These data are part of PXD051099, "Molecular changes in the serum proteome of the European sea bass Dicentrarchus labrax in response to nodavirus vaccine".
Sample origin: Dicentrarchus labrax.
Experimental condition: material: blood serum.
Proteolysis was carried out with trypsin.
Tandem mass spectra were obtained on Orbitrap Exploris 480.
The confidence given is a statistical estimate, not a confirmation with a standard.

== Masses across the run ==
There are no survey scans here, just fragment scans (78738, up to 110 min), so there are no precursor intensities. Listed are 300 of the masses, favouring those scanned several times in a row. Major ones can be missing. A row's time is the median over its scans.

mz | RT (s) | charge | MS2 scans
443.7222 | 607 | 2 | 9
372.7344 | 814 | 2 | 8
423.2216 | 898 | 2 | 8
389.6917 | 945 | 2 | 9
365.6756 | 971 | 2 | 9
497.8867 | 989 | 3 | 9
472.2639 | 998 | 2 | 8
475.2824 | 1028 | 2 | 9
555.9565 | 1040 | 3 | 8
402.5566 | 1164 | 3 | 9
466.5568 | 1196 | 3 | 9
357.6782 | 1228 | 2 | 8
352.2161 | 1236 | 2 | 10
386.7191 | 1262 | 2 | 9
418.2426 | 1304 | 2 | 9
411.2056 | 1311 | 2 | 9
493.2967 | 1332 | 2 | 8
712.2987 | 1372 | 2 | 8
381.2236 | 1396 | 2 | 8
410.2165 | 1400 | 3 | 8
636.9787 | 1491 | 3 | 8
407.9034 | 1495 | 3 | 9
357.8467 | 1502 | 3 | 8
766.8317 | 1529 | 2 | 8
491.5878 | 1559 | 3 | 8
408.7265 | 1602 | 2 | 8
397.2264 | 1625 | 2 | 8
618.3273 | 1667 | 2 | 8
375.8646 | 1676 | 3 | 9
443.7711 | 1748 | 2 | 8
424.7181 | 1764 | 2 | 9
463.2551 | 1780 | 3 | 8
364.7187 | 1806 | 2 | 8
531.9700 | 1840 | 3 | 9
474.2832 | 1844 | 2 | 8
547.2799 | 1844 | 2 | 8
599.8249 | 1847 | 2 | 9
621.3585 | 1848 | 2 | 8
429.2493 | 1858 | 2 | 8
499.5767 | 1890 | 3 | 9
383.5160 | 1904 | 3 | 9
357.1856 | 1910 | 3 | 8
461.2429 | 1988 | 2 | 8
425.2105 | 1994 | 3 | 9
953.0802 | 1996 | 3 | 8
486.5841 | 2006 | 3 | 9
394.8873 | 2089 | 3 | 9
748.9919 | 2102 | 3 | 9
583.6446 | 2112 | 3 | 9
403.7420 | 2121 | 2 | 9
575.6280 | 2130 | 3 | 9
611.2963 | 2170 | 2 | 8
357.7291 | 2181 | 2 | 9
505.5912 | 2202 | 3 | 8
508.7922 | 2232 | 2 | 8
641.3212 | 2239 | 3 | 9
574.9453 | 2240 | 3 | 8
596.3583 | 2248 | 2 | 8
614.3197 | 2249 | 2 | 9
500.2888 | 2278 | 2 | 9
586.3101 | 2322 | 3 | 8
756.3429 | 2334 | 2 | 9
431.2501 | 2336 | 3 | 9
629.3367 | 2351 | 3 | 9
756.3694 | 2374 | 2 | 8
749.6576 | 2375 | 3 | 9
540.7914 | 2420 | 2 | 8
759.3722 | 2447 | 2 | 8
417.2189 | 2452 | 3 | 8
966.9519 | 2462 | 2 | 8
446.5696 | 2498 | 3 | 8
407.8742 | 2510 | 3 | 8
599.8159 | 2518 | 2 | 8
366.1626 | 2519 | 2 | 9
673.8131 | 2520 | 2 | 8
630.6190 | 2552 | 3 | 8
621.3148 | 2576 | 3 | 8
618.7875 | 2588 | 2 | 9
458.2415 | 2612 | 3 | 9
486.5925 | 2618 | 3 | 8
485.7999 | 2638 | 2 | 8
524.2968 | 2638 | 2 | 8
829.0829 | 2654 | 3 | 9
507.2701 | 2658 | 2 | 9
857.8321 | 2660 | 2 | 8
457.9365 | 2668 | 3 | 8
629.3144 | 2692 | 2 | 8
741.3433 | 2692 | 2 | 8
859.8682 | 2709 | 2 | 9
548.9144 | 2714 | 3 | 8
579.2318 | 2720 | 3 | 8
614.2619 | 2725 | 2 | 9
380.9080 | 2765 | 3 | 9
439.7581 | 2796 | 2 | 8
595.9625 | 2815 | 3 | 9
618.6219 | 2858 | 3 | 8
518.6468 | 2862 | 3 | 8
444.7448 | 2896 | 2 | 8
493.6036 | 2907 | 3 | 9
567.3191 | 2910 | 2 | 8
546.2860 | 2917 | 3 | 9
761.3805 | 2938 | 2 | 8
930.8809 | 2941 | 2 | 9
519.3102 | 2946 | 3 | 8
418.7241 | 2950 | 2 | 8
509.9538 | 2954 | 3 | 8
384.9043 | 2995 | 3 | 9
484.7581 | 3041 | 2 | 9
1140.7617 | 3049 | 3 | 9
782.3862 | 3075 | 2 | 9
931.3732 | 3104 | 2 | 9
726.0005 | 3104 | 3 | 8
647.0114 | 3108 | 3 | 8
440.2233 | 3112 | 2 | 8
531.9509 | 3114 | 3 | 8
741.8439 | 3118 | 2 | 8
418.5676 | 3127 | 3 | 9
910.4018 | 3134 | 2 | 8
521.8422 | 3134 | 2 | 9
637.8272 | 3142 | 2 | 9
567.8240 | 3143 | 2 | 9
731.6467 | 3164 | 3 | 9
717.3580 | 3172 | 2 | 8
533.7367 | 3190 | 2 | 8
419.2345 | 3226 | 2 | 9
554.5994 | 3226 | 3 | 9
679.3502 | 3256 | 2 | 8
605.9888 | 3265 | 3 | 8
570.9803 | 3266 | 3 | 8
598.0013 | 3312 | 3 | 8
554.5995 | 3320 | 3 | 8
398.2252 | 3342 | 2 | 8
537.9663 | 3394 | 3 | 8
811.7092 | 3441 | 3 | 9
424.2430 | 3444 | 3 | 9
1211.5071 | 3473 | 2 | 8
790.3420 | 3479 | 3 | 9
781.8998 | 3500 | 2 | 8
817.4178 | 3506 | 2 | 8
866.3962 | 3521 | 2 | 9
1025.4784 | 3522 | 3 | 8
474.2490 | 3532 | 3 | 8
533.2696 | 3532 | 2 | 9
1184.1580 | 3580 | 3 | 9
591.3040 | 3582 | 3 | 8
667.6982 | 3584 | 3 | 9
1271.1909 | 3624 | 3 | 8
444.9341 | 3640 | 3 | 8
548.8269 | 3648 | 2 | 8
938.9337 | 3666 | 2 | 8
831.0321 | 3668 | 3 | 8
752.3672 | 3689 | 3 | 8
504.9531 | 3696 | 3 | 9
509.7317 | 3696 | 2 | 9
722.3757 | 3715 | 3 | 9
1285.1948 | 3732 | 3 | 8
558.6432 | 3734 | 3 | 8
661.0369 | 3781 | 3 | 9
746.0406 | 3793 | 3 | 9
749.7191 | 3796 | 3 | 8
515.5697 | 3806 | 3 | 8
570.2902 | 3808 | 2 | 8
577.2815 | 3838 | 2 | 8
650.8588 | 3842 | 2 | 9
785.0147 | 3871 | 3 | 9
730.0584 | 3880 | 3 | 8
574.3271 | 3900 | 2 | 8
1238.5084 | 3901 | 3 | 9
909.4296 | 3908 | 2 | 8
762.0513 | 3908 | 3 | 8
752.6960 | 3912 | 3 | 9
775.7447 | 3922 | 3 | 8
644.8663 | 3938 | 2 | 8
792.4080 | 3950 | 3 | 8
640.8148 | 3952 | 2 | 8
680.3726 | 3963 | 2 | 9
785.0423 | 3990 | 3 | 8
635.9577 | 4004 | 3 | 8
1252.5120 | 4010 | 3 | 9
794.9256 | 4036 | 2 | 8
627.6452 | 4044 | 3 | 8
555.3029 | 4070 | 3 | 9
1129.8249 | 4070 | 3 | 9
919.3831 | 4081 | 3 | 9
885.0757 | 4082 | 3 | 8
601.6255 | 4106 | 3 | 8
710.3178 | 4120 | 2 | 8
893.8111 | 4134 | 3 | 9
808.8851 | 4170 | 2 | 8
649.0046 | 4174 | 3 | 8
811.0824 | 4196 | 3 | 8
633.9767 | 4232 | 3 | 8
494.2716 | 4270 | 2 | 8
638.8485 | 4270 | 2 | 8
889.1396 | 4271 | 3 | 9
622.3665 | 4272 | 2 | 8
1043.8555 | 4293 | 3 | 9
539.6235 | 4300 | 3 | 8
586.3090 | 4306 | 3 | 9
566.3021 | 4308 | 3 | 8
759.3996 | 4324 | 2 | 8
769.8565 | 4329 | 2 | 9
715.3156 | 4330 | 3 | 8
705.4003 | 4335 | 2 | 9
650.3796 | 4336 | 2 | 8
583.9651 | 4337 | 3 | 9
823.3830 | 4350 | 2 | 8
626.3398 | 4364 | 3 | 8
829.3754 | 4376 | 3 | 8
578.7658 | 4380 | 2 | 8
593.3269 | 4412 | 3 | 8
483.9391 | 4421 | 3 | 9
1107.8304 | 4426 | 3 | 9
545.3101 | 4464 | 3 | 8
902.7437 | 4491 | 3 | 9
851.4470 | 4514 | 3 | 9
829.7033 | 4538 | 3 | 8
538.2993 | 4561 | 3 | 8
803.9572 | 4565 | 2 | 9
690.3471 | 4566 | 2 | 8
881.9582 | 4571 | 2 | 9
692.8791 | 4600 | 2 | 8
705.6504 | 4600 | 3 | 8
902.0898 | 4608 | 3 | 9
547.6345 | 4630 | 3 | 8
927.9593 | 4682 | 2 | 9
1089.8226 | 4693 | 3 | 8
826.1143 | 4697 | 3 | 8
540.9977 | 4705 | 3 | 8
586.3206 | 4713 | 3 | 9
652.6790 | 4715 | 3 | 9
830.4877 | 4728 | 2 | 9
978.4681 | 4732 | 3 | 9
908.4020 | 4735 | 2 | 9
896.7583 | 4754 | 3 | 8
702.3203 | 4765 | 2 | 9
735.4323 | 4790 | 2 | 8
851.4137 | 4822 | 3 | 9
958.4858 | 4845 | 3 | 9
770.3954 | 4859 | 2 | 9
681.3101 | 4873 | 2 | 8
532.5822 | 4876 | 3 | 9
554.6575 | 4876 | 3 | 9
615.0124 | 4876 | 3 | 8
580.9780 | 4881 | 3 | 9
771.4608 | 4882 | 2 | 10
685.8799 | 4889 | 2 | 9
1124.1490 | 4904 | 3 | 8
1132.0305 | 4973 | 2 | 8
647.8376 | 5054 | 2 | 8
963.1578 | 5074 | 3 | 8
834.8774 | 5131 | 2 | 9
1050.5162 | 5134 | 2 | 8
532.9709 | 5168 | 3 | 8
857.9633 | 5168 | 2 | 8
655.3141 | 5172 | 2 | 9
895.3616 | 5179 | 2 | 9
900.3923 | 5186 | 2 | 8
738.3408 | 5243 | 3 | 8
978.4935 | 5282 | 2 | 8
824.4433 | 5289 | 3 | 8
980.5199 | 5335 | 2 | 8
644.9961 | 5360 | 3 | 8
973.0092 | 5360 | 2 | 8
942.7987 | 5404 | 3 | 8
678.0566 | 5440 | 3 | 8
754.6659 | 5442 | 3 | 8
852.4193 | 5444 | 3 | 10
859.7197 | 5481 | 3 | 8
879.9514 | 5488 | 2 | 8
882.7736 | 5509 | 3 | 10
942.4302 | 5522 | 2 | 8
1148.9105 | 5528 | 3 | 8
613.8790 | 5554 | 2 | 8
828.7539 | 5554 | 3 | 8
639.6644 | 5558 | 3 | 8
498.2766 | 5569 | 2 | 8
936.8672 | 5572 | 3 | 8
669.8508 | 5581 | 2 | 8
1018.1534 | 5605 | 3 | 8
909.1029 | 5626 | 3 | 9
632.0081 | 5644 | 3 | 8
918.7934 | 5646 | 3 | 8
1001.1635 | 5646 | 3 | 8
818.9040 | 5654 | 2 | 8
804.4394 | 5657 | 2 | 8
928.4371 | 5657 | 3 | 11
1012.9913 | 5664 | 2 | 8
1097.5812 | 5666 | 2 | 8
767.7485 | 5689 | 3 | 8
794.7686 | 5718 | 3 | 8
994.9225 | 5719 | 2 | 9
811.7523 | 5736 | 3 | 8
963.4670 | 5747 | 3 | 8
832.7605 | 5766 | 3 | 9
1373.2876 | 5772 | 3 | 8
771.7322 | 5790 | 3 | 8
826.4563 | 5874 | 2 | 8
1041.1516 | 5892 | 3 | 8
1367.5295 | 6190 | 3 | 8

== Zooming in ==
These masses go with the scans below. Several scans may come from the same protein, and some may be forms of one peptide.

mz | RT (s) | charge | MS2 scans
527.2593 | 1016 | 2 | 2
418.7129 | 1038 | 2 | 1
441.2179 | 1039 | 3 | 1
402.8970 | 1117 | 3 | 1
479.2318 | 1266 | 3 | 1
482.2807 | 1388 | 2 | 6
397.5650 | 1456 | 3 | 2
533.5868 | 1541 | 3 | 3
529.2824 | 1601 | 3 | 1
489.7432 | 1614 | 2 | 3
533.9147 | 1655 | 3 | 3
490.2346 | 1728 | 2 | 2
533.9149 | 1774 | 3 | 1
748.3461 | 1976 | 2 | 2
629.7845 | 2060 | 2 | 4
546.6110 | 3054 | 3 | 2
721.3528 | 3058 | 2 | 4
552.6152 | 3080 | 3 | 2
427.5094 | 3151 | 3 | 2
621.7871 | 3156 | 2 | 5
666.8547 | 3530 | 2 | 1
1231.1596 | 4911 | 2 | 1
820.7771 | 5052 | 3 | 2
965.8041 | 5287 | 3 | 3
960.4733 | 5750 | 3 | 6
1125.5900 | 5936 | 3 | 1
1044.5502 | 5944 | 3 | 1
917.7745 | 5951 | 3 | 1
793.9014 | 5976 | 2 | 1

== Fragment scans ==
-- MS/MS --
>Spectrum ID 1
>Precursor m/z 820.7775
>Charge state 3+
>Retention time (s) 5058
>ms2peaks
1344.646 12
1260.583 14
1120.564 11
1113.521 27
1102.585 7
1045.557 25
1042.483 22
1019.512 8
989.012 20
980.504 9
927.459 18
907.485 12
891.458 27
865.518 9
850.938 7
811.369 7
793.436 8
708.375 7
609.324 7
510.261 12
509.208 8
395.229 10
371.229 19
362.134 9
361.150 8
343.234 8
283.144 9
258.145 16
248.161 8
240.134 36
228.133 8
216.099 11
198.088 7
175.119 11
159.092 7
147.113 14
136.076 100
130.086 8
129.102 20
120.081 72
Matched peaks: 175.119 (y1) | 891.458 (y7) | 1019.512 (y8) | 510.261 (y8^2) | 1120.564 (y9) | 1344.646 (y11) | 850.938 (y14^2) | 907.485 (y15^2) | 989.012 (y16^2) | 1045.557 (y17^2) | 258.145 (b3) | 371.229 (b4) | 980.504 (y16-17^2) | 240.134 (b3-18) | 343.234 (a4) | 120.081 (imm F) | 136.076 (imm Y)
Best candidate: GSLIIYLDKISHTQPEEITFR
Match confidence: 99%
Other contenders: none in contention
From: NTR domain-containing protein (A0A8C4F0G1)

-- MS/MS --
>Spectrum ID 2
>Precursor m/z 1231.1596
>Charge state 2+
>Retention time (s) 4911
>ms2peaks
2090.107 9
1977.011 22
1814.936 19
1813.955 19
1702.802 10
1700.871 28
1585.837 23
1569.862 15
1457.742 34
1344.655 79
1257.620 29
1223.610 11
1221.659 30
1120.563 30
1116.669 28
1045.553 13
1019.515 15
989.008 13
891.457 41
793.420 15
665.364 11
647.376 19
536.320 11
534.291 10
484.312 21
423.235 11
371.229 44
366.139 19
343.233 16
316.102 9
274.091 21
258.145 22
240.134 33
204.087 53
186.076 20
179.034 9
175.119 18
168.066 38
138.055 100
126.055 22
Matched peaks: 175.119 (y1) | 423.235 (y3) | 536.320 (y4) | 665.364 (y5) | 891.457 (y7) | 1019.515 (y8) | 1120.563 (y9) | 1257.620 (y10) | 1344.655 (y11) | 1457.742 (y12) | 1585.837 (y13) | 793.420 (y13^2) | 1700.871 (y14) | 1813.955 (y15) | 1977.011 (y16) | 989.008 (y16^2) | 2090.107 (y17) | 1045.553 (y17^2) | 258.145 (b3) | 371.229 (b4) | 484.312 (b5) | 647.376 (b6) | 1116.669 (b10) | 1569.862 (b14) | 240.134 (b3-18) | 343.233 (a4) | 1221.659 (p-18^2)
Best candidate: GSLIIYLDKISHTQPEEITFR via the M+1 peak
Match confidence: 99%
Other contenders: none in contention
From: NTR domain-containing protein (A0A8C4F0G1)

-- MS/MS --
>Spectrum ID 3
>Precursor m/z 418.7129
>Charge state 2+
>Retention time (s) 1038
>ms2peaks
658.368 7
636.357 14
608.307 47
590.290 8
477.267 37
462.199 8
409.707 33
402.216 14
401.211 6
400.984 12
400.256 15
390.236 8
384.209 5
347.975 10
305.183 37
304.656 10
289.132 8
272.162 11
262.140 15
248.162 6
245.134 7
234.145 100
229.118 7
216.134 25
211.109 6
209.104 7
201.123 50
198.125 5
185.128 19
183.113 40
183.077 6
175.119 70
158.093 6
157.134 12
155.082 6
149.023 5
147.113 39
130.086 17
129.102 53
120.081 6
Matched peaks: 147.113 (y1) | 262.140 (y2) | 390.236 (y3) | 477.267 (y4) | 608.307 (y5) | 304.656 (y5^2) | 229.118 (b2) | 129.102 (y1-18) | 130.086 (y1-17) | 211.109 (b2-18) | 201.123 (a2) | 409.707 (p-18^2) | 462.199 (int(MSKD))
Best candidate: EVMSKDK
Match confidence: 99%
Other contenders: none in contention
From: NTR domain-containing protein (A0A8C4F0G1)

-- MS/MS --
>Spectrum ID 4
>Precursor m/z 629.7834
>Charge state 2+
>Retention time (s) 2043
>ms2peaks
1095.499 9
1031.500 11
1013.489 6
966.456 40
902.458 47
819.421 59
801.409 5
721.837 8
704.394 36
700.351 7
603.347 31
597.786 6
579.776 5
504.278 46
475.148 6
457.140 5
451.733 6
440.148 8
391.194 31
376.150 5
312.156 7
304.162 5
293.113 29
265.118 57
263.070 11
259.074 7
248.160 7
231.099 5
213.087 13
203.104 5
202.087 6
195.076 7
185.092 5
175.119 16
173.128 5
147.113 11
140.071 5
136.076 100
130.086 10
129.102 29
Matched peaks: 175.119 (y1) | 304.162 (y2) | 391.194 (y3) | 504.278 (y4) | 603.347 (y5) | 704.394 (y6) | 819.421 (y7) | 966.456 (y8) | 1095.499 (y9) | 293.113 (b2) | 440.148 (b3) | 801.409 (y7-18) | 902.458 (y8-64) | 1031.500 (y9-64) | 376.150 (b3-64) | 265.118 (a2) | 597.786 (p-64^2) | 263.070 (int(M[Oxidation]D)) | 136.076 (imm Y)
Best candidate: YEM[Oxidation]DTVLSER
Match confidence: 99%
Other contenders: none in contention
From: NTR domain-containing protein (A0A8C4F0G1)

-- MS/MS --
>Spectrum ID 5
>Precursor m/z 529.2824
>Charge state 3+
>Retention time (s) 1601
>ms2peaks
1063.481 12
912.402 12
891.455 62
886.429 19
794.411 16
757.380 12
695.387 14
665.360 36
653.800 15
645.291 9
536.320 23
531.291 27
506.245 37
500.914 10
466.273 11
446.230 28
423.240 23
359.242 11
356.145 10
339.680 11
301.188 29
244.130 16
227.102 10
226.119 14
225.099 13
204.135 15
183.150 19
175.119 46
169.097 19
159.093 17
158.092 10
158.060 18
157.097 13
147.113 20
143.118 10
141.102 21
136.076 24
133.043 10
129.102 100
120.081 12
Matched peaks: 175.119 (y1) | 423.240 (y3) | 536.320 (y4) | 665.360 (y5) | 794.411 (y6) | 891.455 (y7) | 446.230 (y7^2) | 466.273 (b4) | 695.387 (b6) | 158.092 (y1-17) | 339.680 (b6-17^2) | 356.145 (int(PEE)) | 120.081 (imm F)
Best candidate: KISHTQPEEITFR
Match confidence: 99%
Other contenders: none in contention
From: NTR domain-containing protein (A0A8C4F0G1)

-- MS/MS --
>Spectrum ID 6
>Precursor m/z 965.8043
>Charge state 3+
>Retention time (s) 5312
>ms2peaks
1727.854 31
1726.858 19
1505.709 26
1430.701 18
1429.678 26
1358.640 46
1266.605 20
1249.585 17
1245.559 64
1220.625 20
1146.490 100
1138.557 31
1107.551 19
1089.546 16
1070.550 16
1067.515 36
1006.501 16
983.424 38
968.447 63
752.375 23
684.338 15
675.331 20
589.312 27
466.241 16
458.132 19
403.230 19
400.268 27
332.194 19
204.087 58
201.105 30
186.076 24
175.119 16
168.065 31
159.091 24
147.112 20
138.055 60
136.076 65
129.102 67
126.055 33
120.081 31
Matched peaks: 147.112 (y1) | 332.194 (y3) | 403.230 (y4) | 589.312 (y5) | 752.375 (y6) | 968.447 (y8) | 1067.515 (y9) | 1138.557 (y10) | 1266.605 (y11) | 1429.678 (y12) | 1006.501 (b11) | 1107.551 (b12) | 1220.625 (b13) | 684.338 (b14^2) | 129.102 (y1-18) | 1249.585 (y11-17) | 1089.546 (b12-18) | 675.331 (b14-18^2) | 136.076 (imm Y) | 159.091 (imm W)
Best candidate: KVGGGYGSTQATIM[Oxidation]VYQAVSEYWANAK
Match confidence: 99%
Other contenders: none in contention
From: NTR domain-containing protein (A0A8C4F0G1)

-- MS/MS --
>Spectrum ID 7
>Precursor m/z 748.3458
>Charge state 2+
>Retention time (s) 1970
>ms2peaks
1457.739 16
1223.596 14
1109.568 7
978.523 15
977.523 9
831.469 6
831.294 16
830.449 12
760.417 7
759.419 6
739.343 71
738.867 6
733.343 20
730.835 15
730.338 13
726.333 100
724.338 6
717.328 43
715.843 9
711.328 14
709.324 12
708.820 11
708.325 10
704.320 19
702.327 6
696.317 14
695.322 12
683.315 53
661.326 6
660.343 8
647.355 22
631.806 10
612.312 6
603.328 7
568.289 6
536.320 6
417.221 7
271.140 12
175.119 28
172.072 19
Matched peaks: 175.119 (y1) | 536.320 (y4) | 739.343 (p-18^2)
Best candidate: ISHTQPEEITFR, carrying a calcium ion in place of two protons (+37.947 Da) at an undetermined site
Match confidence: 30%
Other contenders: none in contention
From: NTR domain-containing protein (A0A8C4F0G1), if the peptide is right

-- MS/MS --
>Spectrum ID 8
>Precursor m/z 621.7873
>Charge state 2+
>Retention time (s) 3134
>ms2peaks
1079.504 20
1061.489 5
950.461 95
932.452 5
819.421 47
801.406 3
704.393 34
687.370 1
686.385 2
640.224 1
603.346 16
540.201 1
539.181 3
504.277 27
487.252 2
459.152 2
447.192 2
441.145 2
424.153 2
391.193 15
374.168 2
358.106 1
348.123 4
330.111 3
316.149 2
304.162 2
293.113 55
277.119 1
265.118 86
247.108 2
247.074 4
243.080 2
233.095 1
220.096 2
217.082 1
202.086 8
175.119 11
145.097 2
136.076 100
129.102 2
Against scan 4, this peptide measures about 15.99 Da lighter. Shared peaks include scan 4's b2, y1, y2, y3, y4, y5, y6 and y7. Moved by the same mass: that scan's b3 to 424.153, y8 to 950.461, y9 to 1079.504.
Matched peaks: 175.119 (y1) | 304.162 (y2) | 391.193 (y3) | 504.277 (y4) | 603.346 (y5) | 704.393 (y6) | 819.421 (y7) | 950.461 (y8) | 1079.504 (y9) | 293.113 (b2) | 424.153 (b3) | 539.181 (b4) | 640.224 (b5) | 374.168 (y3-17) | 487.252 (y4-17) | 686.385 (y6-18) | 687.370 (y6-17) | 801.406 (y7-18) | 932.452 (y8-18) | 1061.489 (y9-18) | 265.118 (a2) | 217.082 (int(DT)) | 247.074 (int(MD)) | 316.149 (int(DTV)) | 330.111 (int(MDT-18)) | 348.123 (int(MDT)) | 447.192 (int(MDTV)) | 136.076 (imm Y)
Best candidate: YEMDTVLSER
Match confidence: 99%
Other contenders: none in contention
From: NTR domain-containing protein (A0A8C4F0G1)

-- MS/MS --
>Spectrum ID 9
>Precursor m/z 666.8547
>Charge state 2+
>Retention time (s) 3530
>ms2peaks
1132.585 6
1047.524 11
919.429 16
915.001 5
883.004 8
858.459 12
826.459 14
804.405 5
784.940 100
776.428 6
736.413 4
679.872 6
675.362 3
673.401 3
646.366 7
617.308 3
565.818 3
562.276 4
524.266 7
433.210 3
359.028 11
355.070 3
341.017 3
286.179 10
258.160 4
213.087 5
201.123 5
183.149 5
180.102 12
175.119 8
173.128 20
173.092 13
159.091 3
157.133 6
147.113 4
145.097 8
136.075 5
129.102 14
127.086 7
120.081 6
Matched peaks: 147.113 (y1) | 1132.585 (y10) | 201.123 (b2) | 129.102 (y1-18) | 173.128 (a2)
Best candidate: TVDTNDLNLLSK
Match confidence: 40%
Other contenders: none in contention
From: NTR domain-containing protein (A0A8C4F0G1), if the peptide is right

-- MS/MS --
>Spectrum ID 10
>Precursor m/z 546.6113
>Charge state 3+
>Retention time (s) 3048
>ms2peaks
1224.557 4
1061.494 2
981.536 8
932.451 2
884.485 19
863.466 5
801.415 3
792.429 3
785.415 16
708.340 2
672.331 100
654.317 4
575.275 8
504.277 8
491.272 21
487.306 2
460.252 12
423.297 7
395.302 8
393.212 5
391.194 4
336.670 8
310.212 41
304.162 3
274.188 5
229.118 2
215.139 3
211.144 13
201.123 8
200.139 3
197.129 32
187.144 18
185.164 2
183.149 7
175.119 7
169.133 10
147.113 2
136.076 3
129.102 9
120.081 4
Matched peaks: 175.119 (y1) | 304.162 (y2) | 391.194 (y3) | 504.277 (y4) | 801.415 (y7) | 932.451 (y8) | 1061.494 (y9) | 1224.557 (y10) | 215.139 (b2) | 197.129 (b2-18) | 187.144 (a2) | 136.076 (imm Y)
Best candidate: TIAKYEMDT[Dehydrated]VLSER
Match confidence: 50%
Other contenders: TIAKYEMD[Dehydrated]TVLSER, 35%
From: NTR domain-containing protein (A0A8C4F0G1)

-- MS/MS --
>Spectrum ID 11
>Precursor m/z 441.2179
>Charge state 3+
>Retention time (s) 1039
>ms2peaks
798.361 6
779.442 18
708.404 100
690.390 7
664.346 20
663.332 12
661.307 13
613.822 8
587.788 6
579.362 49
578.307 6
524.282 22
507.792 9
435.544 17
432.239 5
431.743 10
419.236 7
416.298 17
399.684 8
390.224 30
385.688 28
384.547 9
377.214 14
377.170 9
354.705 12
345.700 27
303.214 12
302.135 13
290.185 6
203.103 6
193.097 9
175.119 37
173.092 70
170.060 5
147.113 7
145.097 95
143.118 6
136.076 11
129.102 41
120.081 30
Matched peaks: 175.119 (y1) | 377.214 (y3) | 524.282 (y4) | 587.788 (y9^2) | 661.307 (b5) | 798.361 (b6) | 399.684 (b6^2) | 390.224 (a3) | 435.544 (p-17^3) | 120.081 (imm F)
Best candidate: FNRENHFTTR
Match confidence: 99%
Other contenders: none in contention
From: NTR domain-containing protein (A0A8C4F0G1)

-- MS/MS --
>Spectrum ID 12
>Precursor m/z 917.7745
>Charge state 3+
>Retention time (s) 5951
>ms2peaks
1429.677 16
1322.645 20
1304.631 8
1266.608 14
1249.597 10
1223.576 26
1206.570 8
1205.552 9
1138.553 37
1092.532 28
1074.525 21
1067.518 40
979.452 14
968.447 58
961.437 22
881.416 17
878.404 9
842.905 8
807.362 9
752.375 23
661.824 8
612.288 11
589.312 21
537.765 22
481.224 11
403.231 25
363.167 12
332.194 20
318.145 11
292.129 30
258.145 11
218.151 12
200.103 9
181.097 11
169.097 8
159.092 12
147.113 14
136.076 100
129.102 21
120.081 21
Against scan 6, this peptide measures about 144.09 Da lighter. Recurring here: scan 6's y4, y5, y6, y8, y9, y10, y11 and y12.
Matched peaks: 147.113 (y1) | 218.151 (y2) | 332.194 (y3) | 403.231 (y4) | 589.312 (y5) | 752.375 (y6) | 881.416 (y7) | 968.447 (y8) | 1067.518 (y9) | 1138.553 (y10) | 1266.608 (y11) | 1429.677 (y12) | 807.362 (b9) | 878.404 (b10) | 979.452 (b11) | 1092.532 (b12) | 1223.576 (b13) | 1322.645 (b14) | 1249.597 (y11-17) | 961.437 (b11-18) | 1074.525 (b12-18) | 1304.631 (b14-18) | 129.102 (a2) | 200.103 (int(QA)) | 258.145 (int(AVS)) | 292.129 (int(YQ)) | 363.167 (int(YQA)) | 136.076 (imm Y) | 159.092 (imm W)
Best candidate: VGGGYGSTQATIMVYQAVSEYWANAK
Match confidence: 99%
Other contenders: none in contention
From: NTR domain-containing protein (A0A8C4F0G1)

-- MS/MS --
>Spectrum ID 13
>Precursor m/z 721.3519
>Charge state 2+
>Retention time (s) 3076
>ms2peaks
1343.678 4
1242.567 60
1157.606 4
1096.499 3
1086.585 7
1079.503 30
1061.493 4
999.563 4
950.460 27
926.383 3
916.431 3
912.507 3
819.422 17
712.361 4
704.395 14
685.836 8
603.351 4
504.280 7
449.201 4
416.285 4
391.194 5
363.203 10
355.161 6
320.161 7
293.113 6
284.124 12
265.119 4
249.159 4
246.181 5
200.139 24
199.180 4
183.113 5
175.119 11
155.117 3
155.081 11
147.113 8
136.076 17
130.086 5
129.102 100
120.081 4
Compared with scan 8, this peptide measures about 199.13 Da heavier. Shared peaks include scan 8's y1, y3, y4, y5, y6, y7, y8 and y9.
Matched peaks: 175.119 (y1) | 391.194 (y3) | 504.280 (y4) | 603.351 (y5) | 704.395 (y6) | 819.422 (y7) | 950.460 (y8) | 1079.503 (y9) | 1242.567 (y10) | 685.836 (y11^2) | 200.139 (b2) | 363.203 (b3) | 1061.493 (y9-18) | 183.113 (b2-17) | 265.119 (int(YE-28)) | 293.113 (int(YE)) | 136.076 (imm Y)
Best candidate: AKYEMDTVLSER
Match confidence: 99%
Other contenders: none in contention
From: NTR domain-containing protein (A0A8C4F0G1)

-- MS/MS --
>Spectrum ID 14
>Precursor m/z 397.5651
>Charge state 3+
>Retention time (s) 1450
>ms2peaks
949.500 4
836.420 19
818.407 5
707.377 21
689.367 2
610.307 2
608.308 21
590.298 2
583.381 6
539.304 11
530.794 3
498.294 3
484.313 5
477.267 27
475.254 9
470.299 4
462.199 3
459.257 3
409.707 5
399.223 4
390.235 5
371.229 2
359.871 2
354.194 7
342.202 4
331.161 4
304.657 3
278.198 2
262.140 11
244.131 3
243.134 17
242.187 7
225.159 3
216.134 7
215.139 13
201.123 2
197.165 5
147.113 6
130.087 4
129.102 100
Against scan 3, this peptide measures about 354.26 Da heavier. Shared peaks include scan 3's y1, y2, y3, y4, y5 and y5^2. Shifted by that mass: that scan's b2 to 583.381 (b5 here).
Matched peaks: 147.113 (y1) | 262.140 (y2) | 390.235 (y3) | 477.267 (y4) | 608.308 (y5) | 304.657 (y5^2) | 707.377 (y6) | 354.194 (y6^2) | 836.420 (y7) | 949.500 (y8) | 475.254 (y8^2) | 539.304 (y9^2) | 359.871 (y9^3) | 242.187 (b2) | 484.313 (b4) | 583.381 (b5) | 129.102 (y1-18) | 130.087 (y1-17) | 244.131 (y2-18) | 459.257 (y4-18) | 590.298 (y5-18) | 689.367 (y6-18) | 818.407 (y7-18) | 409.707 (y7-18^2) | 530.794 (y9-17^2) | 225.159 (b2-17) | 215.139 (int(IE-28)) | 216.134 (int(SK)) | 243.134 (int(IE)) | 331.161 (int(SKD)) | 342.202 (int(IEV)) | 371.229 (int(KIE)) | 462.199 (int(MSKD)) | 470.299 (int(KIEV))
Best candidate: LKIEVMSKDK
Match confidence: 99%
Other contenders: none in contention
From: NTR domain-containing protein (A0A8C4F0G1)

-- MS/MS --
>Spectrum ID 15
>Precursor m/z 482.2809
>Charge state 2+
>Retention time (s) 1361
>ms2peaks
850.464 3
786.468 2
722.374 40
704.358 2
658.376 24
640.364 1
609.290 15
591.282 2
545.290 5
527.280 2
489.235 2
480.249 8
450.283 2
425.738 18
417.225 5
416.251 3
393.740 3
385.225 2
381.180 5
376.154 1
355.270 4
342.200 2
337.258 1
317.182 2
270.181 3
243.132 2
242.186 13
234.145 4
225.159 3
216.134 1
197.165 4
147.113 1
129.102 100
Against scan 14, this peptide measures about 227.13 Da lighter. Shared peaks include that scan's b2 and y1. Shifted by that mass, divided by the ion's charge: scan 14's y5 to 381.180 (y3 here), y6 to 480.249 (y4 here), y7 to 609.290 (y5 here), y8 to 722.374 (y6 here), y9^2 to 425.738 (y7^2 here).
Matched peaks: 147.113 (y1) | 234.145 (y2) | 381.180 (y3) | 480.249 (y4) | 609.290 (y5) | 722.374 (y6) | 850.464 (y7) | 425.738 (y7^2) | 242.186 (b2) | 355.270 (b3) | 129.102 (y1-18) | 216.134 (y2-18) | 317.182 (y3-64) | 416.251 (y4-64) | 545.290 (y5-64) | 591.282 (y5-18) | 658.376 (y6-64) | 704.358 (y6-18) | 786.468 (y7-64) | 393.740 (y7-64^2) | 417.225 (y7-17^2) | 225.159 (b2-17) | 337.258 (b3-18) | 450.283 (p-64^2) | 243.132 (int(IE)) | 342.200 (int(IEV)) | 376.154 (int(EVM[Oxidation])) | 489.235 (int(IEVM[Oxidation]))
Best candidate: LKIEVM[Oxidation]SK
Match confidence: 99%
Other contenders: none in contention
From: NTR domain-containing protein (A0A8C4F0G1)

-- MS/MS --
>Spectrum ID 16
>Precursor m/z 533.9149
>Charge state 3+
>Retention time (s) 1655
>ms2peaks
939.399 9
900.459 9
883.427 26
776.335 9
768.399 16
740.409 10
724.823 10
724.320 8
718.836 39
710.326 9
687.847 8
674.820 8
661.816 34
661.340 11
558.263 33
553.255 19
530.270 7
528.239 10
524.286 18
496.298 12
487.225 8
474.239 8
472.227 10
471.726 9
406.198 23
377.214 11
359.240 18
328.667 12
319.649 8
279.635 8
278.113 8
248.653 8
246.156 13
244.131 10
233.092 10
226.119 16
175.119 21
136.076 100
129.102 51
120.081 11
Compared with scan 11, this peptide measures about 278.09 Da heavier. Recurring here: that scan's y1, y3 and y4. Shifted by that mass: scan 11's b5 to 939.399 (b7 here).
Matched peaks: 175.119 (y1) | 377.214 (y3) | 524.286 (y4) | 661.340 (y5) | 661.816 (y10^2) | 718.836 (y11^2) | 278.113 (b2) | 939.399 (b7) | 710.326 (y11-17^2) | 528.239 (p-17^3) | 120.081 (imm F) | 136.076 (imm Y)
Best candidate: YNFNREN[Deamidated]HFTTR
Match confidence: 60%
Other contenders: YNFN[Deamidated]RENHFTTR, 35%
From: NTR domain-containing protein (A0A8C4F0G1)

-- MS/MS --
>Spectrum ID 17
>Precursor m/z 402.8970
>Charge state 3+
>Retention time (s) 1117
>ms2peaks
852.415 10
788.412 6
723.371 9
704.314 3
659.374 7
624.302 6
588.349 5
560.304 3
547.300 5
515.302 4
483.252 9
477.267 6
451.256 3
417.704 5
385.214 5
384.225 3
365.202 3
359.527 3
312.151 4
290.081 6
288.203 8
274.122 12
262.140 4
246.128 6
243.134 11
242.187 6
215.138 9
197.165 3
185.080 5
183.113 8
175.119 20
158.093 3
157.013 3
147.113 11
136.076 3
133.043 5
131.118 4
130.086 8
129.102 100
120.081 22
Against scan 14, the neutral mass is about 16.00 Da heavier. The peaks in common include scan 14's b2, y1, y2 and y4. Moved by the same mass, divided by the ion's charge: that scan's y5 to 624.302, y6 to 723.371, y7 to 852.415, y8^2 to 483.252, y9^2 to 547.300.
Matched peaks: 147.113 (y1) | 262.140 (y2) | 477.267 (y4) | 624.302 (y5) | 723.371 (y6) | 852.415 (y7) | 483.252 (y8^2) | 547.300 (y9^2) | 365.202 (y9^3) | 242.187 (b2) | 129.102 (y1-18) | 130.086 (y1-17) | 560.304 (y5-64) | 659.374 (y6-64) | 788.412 (y7-64) | 417.704 (y7-18^2) | 451.256 (y8-64^2) | 515.302 (y9-64^2)
Best candidate: LKIEVM[Oxidation]SKDK
Match confidence: 99%
Other contenders: none in contention
From: NTR domain-containing protein (A0A8C4F0G1)

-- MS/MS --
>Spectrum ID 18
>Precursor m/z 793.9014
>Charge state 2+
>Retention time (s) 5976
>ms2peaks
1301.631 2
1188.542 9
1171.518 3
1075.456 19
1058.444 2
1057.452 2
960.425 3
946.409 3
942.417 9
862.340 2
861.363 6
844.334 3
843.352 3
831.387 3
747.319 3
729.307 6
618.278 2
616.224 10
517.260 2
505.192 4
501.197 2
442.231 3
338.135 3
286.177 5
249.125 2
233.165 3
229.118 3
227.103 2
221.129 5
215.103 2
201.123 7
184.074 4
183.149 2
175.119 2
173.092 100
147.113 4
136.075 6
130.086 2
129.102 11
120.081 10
Matched peaks: 173.092 (y2) | 286.177 (y3) | 227.103 (b2) | 747.319 (b6) | 861.363 (b7) | 960.425 (b8) | 1075.456 (b9) | 1188.542 (b10) | 1301.631 (b11) | 338.135 (b3-18) | 501.197 (b4-18) | 616.224 (b5-18) | 729.307 (b6-18) | 843.352 (b7-18) | 844.334 (b7-17) | 942.417 (b8-18) | 1057.452 (b9-18) | 1171.518 (b10-17) | 201.123 (int(DL-28)) | 215.103 (int(VD)) | 229.118 (int(DL)) | 442.231 (int(DLNV)) | 505.192 (int(PEYD)) | 618.278 (int(PEYDL)) | 136.075 (imm Y)
Best candidate: EPEYDLNVDILLPG
Match confidence: 99%
Other contenders: none in contention
From: NTR domain-containing protein (A0A8C4F0G1)

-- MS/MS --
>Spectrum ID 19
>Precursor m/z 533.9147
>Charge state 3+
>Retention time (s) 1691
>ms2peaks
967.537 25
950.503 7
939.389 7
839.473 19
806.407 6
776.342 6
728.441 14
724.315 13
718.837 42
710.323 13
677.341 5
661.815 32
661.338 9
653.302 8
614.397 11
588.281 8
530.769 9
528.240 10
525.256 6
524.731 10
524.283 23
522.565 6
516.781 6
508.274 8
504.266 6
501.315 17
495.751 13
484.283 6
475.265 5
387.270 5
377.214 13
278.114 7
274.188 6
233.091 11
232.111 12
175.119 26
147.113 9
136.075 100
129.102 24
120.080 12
Compared with scan 11, the neutral mass is about 278.09 Da heavier. The peaks in common include that scan's y1, y3 and y4. Moved by the same mass: scan 11's b5 to 939.389 (b7 here).
Matched peaks: 175.119 (y1) | 377.214 (y3) | 524.283 (y4) | 661.338 (y5) | 530.769 (y8^2) | 588.281 (y9^2) | 661.815 (y10^2) | 718.837 (y11^2) | 278.114 (b2) | 939.389 (b7) | 653.302 (y10-17^2) | 710.323 (y11-17^2) | 528.240 (p-17^3) | 120.080 (imm F) | 136.075 (imm Y)
Best candidate: YNFN[Deamidated]RENHFTTR
Match confidence: 90%
Other contenders: YNFNREN[Deamidated]HFTTR, 5%
From: NTR domain-containing protein (A0A8C4F0G1)

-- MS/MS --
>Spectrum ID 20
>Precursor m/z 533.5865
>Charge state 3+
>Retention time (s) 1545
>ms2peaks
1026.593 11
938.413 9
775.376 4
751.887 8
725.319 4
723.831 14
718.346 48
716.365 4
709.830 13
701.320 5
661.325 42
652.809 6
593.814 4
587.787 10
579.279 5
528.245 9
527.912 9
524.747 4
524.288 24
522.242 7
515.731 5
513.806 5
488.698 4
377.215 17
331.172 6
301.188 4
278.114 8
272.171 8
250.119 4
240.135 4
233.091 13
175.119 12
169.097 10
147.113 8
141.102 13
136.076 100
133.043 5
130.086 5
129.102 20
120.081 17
Compared with scan 19, this peptide measures about 0.98 Da lighter. Shared peaks include scan 19's b2, y1, y3 and y4. Shifted by that mass, divided by the ion's charge: that scan's b7 to 938.413, y9^2 to 587.787, y10^2 to 661.325, y11^2 to 718.346.
Matched peaks: 175.119 (y1) | 377.215 (y3) | 524.288 (y4) | 331.172 (y5^2) | 587.787 (y9^2) | 661.325 (y10^2) | 718.346 (y11^2) | 278.114 (b2) | 938.413 (b7) | 579.279 (y9-17^2) | 652.809 (y10-17^2) | 709.830 (y11-17^2) | 250.119 (a2) | 527.912 (p-17^3) | 120.081 (imm F) | 136.076 (imm Y) | 528.245 (p-17^3 iso1)
Best candidate: YNFNRENHFTTR
Match confidence: 99%
Other contenders: none in contention
From: NTR domain-containing protein (A0A8C4F0G1)

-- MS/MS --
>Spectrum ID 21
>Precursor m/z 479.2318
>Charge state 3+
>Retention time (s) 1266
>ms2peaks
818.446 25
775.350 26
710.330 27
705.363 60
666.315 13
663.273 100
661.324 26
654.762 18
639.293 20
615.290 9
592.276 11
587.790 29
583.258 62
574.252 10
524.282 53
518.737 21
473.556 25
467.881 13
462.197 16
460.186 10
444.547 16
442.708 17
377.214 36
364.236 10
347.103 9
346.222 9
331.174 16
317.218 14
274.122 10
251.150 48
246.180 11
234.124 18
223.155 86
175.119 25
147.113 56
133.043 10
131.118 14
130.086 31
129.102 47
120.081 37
Against scan 11, this peptide measures about 114.04 Da heavier. Recurring here: that scan's y1, y3, y4 and y9^2. Shifted by that mass: scan 11's b5 to 775.350 (b6 here).
Matched peaks: 175.119 (y1) | 377.214 (y3) | 524.282 (y4) | 331.174 (y5^2) | 587.790 (y9^2) | 661.324 (y10^2) | 775.350 (b6) | 234.124 (a2) | 473.556 (p-17^3) | 120.081 (imm F)
Best candidate: NFNRENHFTTR
Match confidence: 99%
Other contenders: none in contention
From: NTR domain-containing protein (A0A8C4F0G1)

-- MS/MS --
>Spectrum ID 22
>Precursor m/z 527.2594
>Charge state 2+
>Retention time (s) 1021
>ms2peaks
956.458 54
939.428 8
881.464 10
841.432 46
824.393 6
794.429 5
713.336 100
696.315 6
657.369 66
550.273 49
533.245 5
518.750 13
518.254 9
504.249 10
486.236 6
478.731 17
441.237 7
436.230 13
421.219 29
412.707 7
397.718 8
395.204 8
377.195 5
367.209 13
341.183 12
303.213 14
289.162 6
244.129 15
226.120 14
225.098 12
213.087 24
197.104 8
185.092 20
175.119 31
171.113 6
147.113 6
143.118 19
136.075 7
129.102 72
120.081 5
Matched peaks: 175.119 (y1) | 289.162 (y2) | 436.230 (y3) | 550.273 (y4) | 713.336 (y5) | 841.432 (y6) | 421.219 (y6^2) | 956.458 (y7) | 478.731 (y7^2) | 213.087 (b2) | 341.183 (b3) | 504.249 (b4) | 533.245 (y4-17) | 696.315 (y5-17) | 412.707 (y6-17^2) | 939.428 (y7-17) | 486.236 (b4-18) | 185.092 (a2) | 518.254 (p-18^2) | 518.750 (p-17^2) | 244.129 (int(DK)) | 120.081 (imm F) | 136.075 (imm Y)
Best candidate: PDKYNFNR
Match confidence: 99%
Other contenders: none in contention
From: NTR domain-containing protein (A0A8C4F0G1)

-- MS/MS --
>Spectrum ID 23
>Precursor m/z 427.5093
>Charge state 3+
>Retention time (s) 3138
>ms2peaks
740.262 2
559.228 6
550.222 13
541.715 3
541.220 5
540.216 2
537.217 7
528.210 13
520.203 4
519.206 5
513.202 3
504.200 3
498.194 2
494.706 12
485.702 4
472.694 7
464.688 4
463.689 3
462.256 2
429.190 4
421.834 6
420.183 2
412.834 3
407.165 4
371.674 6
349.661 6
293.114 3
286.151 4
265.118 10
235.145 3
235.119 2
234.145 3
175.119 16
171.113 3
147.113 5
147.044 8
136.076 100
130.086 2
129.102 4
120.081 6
Matched peaks: no ion series assigned
Best candidate: not identified

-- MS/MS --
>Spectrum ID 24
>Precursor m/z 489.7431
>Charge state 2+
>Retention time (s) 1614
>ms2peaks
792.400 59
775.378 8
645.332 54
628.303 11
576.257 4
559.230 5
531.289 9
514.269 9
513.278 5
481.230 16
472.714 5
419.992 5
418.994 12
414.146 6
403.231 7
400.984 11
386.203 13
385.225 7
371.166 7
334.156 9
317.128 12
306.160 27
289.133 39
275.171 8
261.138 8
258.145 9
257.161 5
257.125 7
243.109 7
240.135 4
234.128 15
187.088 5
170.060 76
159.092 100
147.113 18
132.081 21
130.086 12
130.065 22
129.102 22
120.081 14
Matched peaks: 147.113 (y1) | 275.171 (y2) | 403.231 (y3) | 531.289 (y4) | 645.332 (y5) | 792.400 (y6) | 334.156 (b2) | 576.257 (b4) | 129.102 (y1-18) | 130.086 (y1-17) | 257.161 (y2-18) | 258.145 (y2-17) | 386.203 (y3-17) | 513.278 (y4-18) | 628.303 (y5-17) | 775.378 (y6-17) | 559.230 (b4-17) | 306.160 (a2) | 481.230 (p-17^2) | 243.109 (int(NQ)) | 257.125 (int(QQ)) | 371.166 (int(NQQ)) | 120.081 (imm F) | 159.092 (imm W)
Best candidate: WFNQQQK
Match confidence: 99%
Other contenders: none in contention
From: NTR domain-containing protein (A0A8C4F0G1)

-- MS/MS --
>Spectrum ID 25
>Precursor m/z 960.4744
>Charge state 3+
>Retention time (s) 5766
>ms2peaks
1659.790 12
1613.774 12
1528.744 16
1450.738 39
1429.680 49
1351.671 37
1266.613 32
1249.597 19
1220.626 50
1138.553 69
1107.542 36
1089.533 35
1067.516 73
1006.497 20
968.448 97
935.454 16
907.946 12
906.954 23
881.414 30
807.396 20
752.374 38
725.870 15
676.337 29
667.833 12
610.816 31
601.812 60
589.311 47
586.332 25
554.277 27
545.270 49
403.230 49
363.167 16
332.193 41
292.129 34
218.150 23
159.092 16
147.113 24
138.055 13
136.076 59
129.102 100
Against scan 6, the neutral mass is about 15.99 Da lighter. Recurring here: that scan's y4, y5, y6, y8, y9, y10, y11 and y12. Moved by the same mass, divided by the ion's charge: scan 6's b14^2 to 676.337.
Matched peaks: 147.113 (y1) | 218.150 (y2) | 332.193 (y3) | 403.230 (y4) | 589.311 (y5) | 752.374 (y6) | 881.414 (y7) | 968.448 (y8) | 1067.516 (y9) | 1138.553 (y10) | 1266.613 (y11) | 1429.680 (y12) | 1528.744 (y13) | 1659.790 (y14) | 807.396 (b9) | 935.454 (b10) | 1006.497 (b11) | 1107.542 (b12) | 554.277 (b12^2) | 1220.626 (b13) | 610.816 (b13^2) | 1351.671 (b14) | 676.337 (b14^2) | 1450.738 (b15) | 725.870 (b15^2) | 906.954 (b18^2) | 129.102 (y1-18) | 1249.597 (y11-17) | 545.270 (b6-17) | 1089.533 (b12-18) | 601.812 (b13-18^2) | 292.129 (int(YQ)) | 363.167 (int(YQA)) | 136.076 (imm Y) | 159.092 (imm W)
Best candidate: KVGGGYGSTQATIMVYQAVSEYWANAK
Match confidence: 99%
Other contenders: none in contention
From: NTR domain-containing protein (A0A8C4F0G1)

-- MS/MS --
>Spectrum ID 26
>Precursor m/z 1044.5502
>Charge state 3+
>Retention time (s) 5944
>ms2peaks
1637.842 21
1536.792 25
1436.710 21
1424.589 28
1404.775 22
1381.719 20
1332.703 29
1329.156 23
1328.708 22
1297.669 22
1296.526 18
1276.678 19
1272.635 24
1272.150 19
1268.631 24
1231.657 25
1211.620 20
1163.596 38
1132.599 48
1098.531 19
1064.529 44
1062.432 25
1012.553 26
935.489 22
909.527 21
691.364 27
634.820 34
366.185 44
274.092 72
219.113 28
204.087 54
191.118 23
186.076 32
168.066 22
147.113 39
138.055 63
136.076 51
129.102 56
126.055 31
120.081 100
Matched peaks: 147.113 (y1) | 1231.657 (y11) | 1332.703 (y12) | 1536.792 (y14) | 1637.842 (y15) | 1098.531 (b10) | 1211.620 (b11) | 1268.631 (b12) | 634.820 (b12^2) | 1381.719 (b13) | 691.364 (b13^2) | 129.102 (y1-18) | 120.081 (imm F)
Best candidate: KHDATMSVLDIGLLTGFTVDTNDLNLLSK
Match confidence: 90%
Other contenders: none in contention
From: NTR domain-containing protein (A0A8C4F0G1)

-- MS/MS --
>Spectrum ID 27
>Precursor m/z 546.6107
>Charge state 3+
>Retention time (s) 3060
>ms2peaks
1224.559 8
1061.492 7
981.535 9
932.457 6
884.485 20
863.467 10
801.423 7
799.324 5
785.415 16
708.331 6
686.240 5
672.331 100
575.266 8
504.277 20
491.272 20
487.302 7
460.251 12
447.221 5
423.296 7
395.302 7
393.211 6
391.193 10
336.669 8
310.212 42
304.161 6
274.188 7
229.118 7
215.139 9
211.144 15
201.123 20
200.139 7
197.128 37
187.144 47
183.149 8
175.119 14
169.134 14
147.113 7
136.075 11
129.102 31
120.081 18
Matched peaks: 175.119 (y1) | 304.161 (y2) | 391.193 (y3) | 504.277 (y4) | 932.457 (y8) | 1061.492 (y9) | 1224.559 (y10) | 215.139 (b2) | 197.128 (b2-18) | 187.144 (a2) | 136.075 (imm Y)
Best candidate: TIAKYEMDT[Dehydrated]VLSER
Match confidence: 50%
Other contenders: TIAKYEMD[Dehydrated]TVLSER, 35%
From: NTR domain-containing protein (A0A8C4F0G1)

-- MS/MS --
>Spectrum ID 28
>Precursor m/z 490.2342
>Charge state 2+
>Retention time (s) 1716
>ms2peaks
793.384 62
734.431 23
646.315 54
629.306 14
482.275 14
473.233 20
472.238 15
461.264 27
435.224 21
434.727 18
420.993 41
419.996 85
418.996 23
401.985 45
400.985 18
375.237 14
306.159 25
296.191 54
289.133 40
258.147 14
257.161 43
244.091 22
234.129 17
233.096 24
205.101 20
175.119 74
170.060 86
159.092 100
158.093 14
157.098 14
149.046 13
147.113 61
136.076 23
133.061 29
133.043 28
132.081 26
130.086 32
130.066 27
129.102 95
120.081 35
Matched peaks: 147.113 (y1) | 646.315 (y5) | 793.384 (y6) | 129.102 (y1-18) | 130.086 (y1-17) | 257.161 (y2-18) | 258.147 (y2-17) | 306.159 (a2) | 120.081 (imm F) | 159.092 (imm W)
Best candidate: WFN[Deamidated]QQQK
Match confidence: 40%
Other contenders: WFNQQ[Deamidated]QK, 25%; WFNQ[Deamidated]QQK, 25%
From: NTR domain-containing protein (A0A8C4F0G1)

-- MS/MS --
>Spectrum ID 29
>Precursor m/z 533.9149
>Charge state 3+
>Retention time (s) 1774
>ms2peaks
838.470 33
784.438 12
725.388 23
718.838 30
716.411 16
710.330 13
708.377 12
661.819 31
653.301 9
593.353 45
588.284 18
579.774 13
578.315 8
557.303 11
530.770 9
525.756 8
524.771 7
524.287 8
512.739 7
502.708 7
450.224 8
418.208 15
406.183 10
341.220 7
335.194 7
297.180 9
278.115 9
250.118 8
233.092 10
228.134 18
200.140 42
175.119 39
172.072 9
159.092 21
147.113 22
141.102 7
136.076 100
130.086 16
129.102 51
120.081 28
Same precursor as scan 19. Recurring here: scan 19's b2, y1, y4, y8^2, y9^2, y10^2 and y11^2.
Matched peaks: 175.119 (y1) | 524.287 (y4) | 530.770 (y8^2) | 588.284 (y9^2) | 661.819 (y10^2) | 718.838 (y11^2) | 278.115 (b2) | 579.774 (y9-17^2) | 653.301 (y10-17^2) | 710.330 (y11-17^2) | 250.118 (a2) | 120.081 (imm F) | 136.076 (imm Y)
Best candidate: YNFN[Deamidated]RENHFTTR
Match confidence: 90%
Other contenders: YNFNREN[Deamidated]HFTTR, 5%
From: NTR domain-containing protein (A0A8C4F0G1)

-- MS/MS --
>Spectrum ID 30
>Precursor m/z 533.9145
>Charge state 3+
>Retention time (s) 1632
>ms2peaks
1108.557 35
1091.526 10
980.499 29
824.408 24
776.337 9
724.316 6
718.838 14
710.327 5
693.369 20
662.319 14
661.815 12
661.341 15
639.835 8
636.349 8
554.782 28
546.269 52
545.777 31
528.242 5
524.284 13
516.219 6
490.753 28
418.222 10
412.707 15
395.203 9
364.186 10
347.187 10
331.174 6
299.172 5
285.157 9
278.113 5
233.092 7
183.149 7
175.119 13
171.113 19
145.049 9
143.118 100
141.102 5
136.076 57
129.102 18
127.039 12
Matched peaks: 175.119 (y1) | 524.284 (y4) | 661.341 (y5) | 331.174 (y5^2) | 661.815 (y10^2) | 718.838 (y11^2) | 278.113 (b2) | 710.327 (y11-17^2) | 528.242 (p-17^3) | 418.222 (int(FNR)) | 136.076 (imm Y) | 662.319 (y10^2 iso1)
Best candidate: YNFNREN[Deamidated]HFTTR
Match confidence: 45%
Other contenders: YNFN[Deamidated]RENHFTTR, 35%
From: NTR domain-containing protein (A0A8C4F0G1), if the peptide is right

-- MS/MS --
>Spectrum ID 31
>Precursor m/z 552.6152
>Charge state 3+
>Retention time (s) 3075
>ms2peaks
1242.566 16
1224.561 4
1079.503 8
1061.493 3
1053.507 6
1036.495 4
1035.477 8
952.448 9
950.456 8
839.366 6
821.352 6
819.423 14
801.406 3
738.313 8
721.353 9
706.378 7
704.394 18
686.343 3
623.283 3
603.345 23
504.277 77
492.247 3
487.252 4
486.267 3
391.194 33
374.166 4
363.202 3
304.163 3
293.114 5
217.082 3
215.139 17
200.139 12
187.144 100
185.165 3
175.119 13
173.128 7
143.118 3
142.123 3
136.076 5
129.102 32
Against scan 13, the neutral mass is about 214.13 Da heavier. Shared peaks include scan 13's y3, y4, y5, y6, y7, y8, y9 and y10.
Matched peaks: 175.119 (y1) | 304.163 (y2) | 391.194 (y3) | 504.277 (y4) | 603.345 (y5) | 704.394 (y6) | 819.423 (y7) | 950.456 (y8) | 1079.503 (y9) | 1242.566 (y10) | 721.353 (y12^2) | 215.139 (b2) | 706.378 (b6) | 952.448 (b8) | 374.166 (y3-17) | 486.267 (y4-18) | 487.252 (y4-17) | 801.406 (y7-18) | 1061.493 (y9-18) | 1224.561 (y10-18) | 1035.477 (b9-18) | 187.144 (a2) | 200.139 (int(AK)) | 217.082 (int(DT)) | 293.114 (int(YE)) | 363.202 (int(AKY)) | 492.247 (int(AKYE)) | 136.076 (imm Y)
Best candidate: TIAKYEMDTVLSER
Match confidence: 99%
Other contenders: none in contention
From: NTR domain-containing protein (A0A8C4F0G1)

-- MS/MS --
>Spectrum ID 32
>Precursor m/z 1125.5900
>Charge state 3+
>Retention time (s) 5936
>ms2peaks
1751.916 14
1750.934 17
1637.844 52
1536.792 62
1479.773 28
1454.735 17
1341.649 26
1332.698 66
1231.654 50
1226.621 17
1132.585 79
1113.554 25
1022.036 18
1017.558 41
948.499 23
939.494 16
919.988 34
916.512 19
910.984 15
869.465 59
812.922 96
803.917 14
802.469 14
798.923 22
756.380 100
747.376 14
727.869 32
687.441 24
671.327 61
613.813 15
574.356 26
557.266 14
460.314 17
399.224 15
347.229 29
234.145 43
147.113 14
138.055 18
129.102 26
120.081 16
Compared with scan 26, this peptide measures about 243.12 Da heavier. Recurring here: that scan's y1, y11, y12, y14 and y15. Moved by the same mass, divided by the ion's charge: that scan's b10 to 1341.649 (b12 here), b11 to 1454.735 (b13 here), b12^2 to 756.380 (b14^2 here), b13^2 to 812.922 (b15^2 here).
Matched peaks: 147.113 (y1) | 234.145 (y2) | 347.229 (y3) | 460.314 (y4) | 574.356 (y5) | 687.441 (y6) | 802.469 (y7) | 916.512 (y8) | 1017.558 (y9) | 1132.585 (y10) | 1231.654 (y11) | 1332.698 (y12) | 1479.773 (y13) | 1536.792 (y14) | 1637.844 (y15) | 1750.934 (y16) | 1226.621 (b11) | 613.813 (b11^2) | 1341.649 (b12) | 671.327 (b12^2) | 1454.735 (b13) | 727.869 (b13^2) | 756.380 (b14^2) | 812.922 (b15^2) | 869.465 (b16^2) | 919.988 (b17^2) | 948.499 (b18^2) | 1022.036 (b19^2) | 129.102 (y1-18) | 747.376 (b14-18^2) | 803.917 (b15-18^2) | 910.984 (b17-18^2) | 939.494 (b18-18^2) | 399.224 (int(LDIG)) | 120.081 (imm F)
Best candidate: DKKHDATMSVLDIGLLTGFTVDTNDLNLLSK
Match confidence: 99%
Other contenders: none in contention
From: NTR domain-containing protein (A0A8C4F0G1)

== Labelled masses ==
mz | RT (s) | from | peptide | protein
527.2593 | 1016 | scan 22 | PDKYNFNR | NTR domain-containing protein (A0A8C4F0G1)
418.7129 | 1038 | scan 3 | EVMSKDK | NTR domain-containing protein (A0A8C4F0G1)
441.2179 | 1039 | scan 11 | FNRENHFTTR | NTR domain-containing protein (A0A8C4F0G1)
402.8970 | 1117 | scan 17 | LKIEVM[Oxidation]SKDK | NTR domain-containing protein (A0A8C4F0G1)
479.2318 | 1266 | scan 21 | NFNRENHFTTR | NTR domain-containing protein (A0A8C4F0G1)
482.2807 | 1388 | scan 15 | LKIEVM[Oxidation]SK | NTR domain-containing protein (A0A8C4F0G1)
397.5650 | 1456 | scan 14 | LKIEVMSKDK | NTR domain-containing protein (A0A8C4F0G1)
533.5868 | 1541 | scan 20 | YNFNRENHFTTR | NTR domain-containing protein (A0A8C4F0G1)
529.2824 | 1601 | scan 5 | KISHTQPEEITFR | NTR domain-containing protein (A0A8C4F0G1)
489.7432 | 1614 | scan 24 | WFNQQQK | NTR domain-containing protein (A0A8C4F0G1)
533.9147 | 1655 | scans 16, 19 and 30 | YNFN[Deamidated]RENHFTTR (site uncertain) | NTR domain-containing protein (A0A8C4F0G1)
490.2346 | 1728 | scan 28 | WFN[Deamidated]QQQK (site uncertain) | NTR domain-containing protein (A0A8C4F0G1)
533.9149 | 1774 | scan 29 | YNFN[Deamidated]RENHFTTR (site uncertain) | NTR domain-containing protein (A0A8C4F0G1)
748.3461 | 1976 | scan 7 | ISHTQPEEITFR, carrying a calcium ion in place of two protons (+37.947 Da) at an undetermined site (only a guess) | NTR domain-containing protein (A0A8C4F0G1), if the peptide is right
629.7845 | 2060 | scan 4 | YEM[Oxidation]DTVLSER | NTR domain-containing protein (A0A8C4F0G1)
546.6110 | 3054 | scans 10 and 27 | TIAKYEMDT[Dehydrated]VLSER (site uncertain) | NTR domain-containing protein (A0A8C4F0G1)
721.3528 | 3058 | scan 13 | AKYEMDTVLSER | NTR domain-containing protein (A0A8C4F0G1)
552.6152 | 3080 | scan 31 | TIAKYEMDTVLSER | NTR domain-containing protein (A0A8C4F0G1)
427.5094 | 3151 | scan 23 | unknown | -
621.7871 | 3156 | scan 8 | YEMDTVLSER | NTR domain-containing protein (A0A8C4F0G1)
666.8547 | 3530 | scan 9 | TVDTNDLNLLSK (only a guess) | NTR domain-containing protein (A0A8C4F0G1), if the peptide is right
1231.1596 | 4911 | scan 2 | GSLIIYLDKISHTQPEEITFR via the M+1 peak | NTR domain-containing protein (A0A8C4F0G1)
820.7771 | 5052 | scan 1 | GSLIIYLDKISHTQPEEITFR | NTR domain-containing protein (A0A8C4F0G1)
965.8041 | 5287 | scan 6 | KVGGGYGSTQATIM[Oxidation]VYQAVSEYWANAK | NTR domain-containing protein (A0A8C4F0G1)
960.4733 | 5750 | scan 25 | KVGGGYGSTQATIMVYQAVSEYWANAK | NTR domain-containing protein (A0A8C4F0G1)
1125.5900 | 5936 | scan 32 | DKKHDATMSVLDIGLLTGFTVDTNDLNLLSK | NTR domain-containing protein (A0A8C4F0G1)
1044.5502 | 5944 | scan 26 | KHDATMSVLDIGLLTGFTVDTNDLNLLSK | NTR domain-containing protein (A0A8C4F0G1)
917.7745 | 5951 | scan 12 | VGGGYGSTQATIMVYQAVSEYWANAK | NTR domain-containing protein (A0A8C4F0G1)
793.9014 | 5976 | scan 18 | EPEYDLNVDILLPG | NTR domain-containing protein (A0A8C4F0G1)

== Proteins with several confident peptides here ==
- Scans 1, 2, 3, 4, 5, 6, 8, 10, 11, 12, 13, 14, 15, 16, 17, 18, 19, 20, 21, 22, 24, 25, 26, 27, 28, 29, 31 and 32: 18 peptides of NTR domain-containing protein (A0A8C4F0G1). These scans cover residues 57-103, 107-121, 184-222 and 227-261 of its 425 residues. Scans 7, 9 and 30 may belong here too.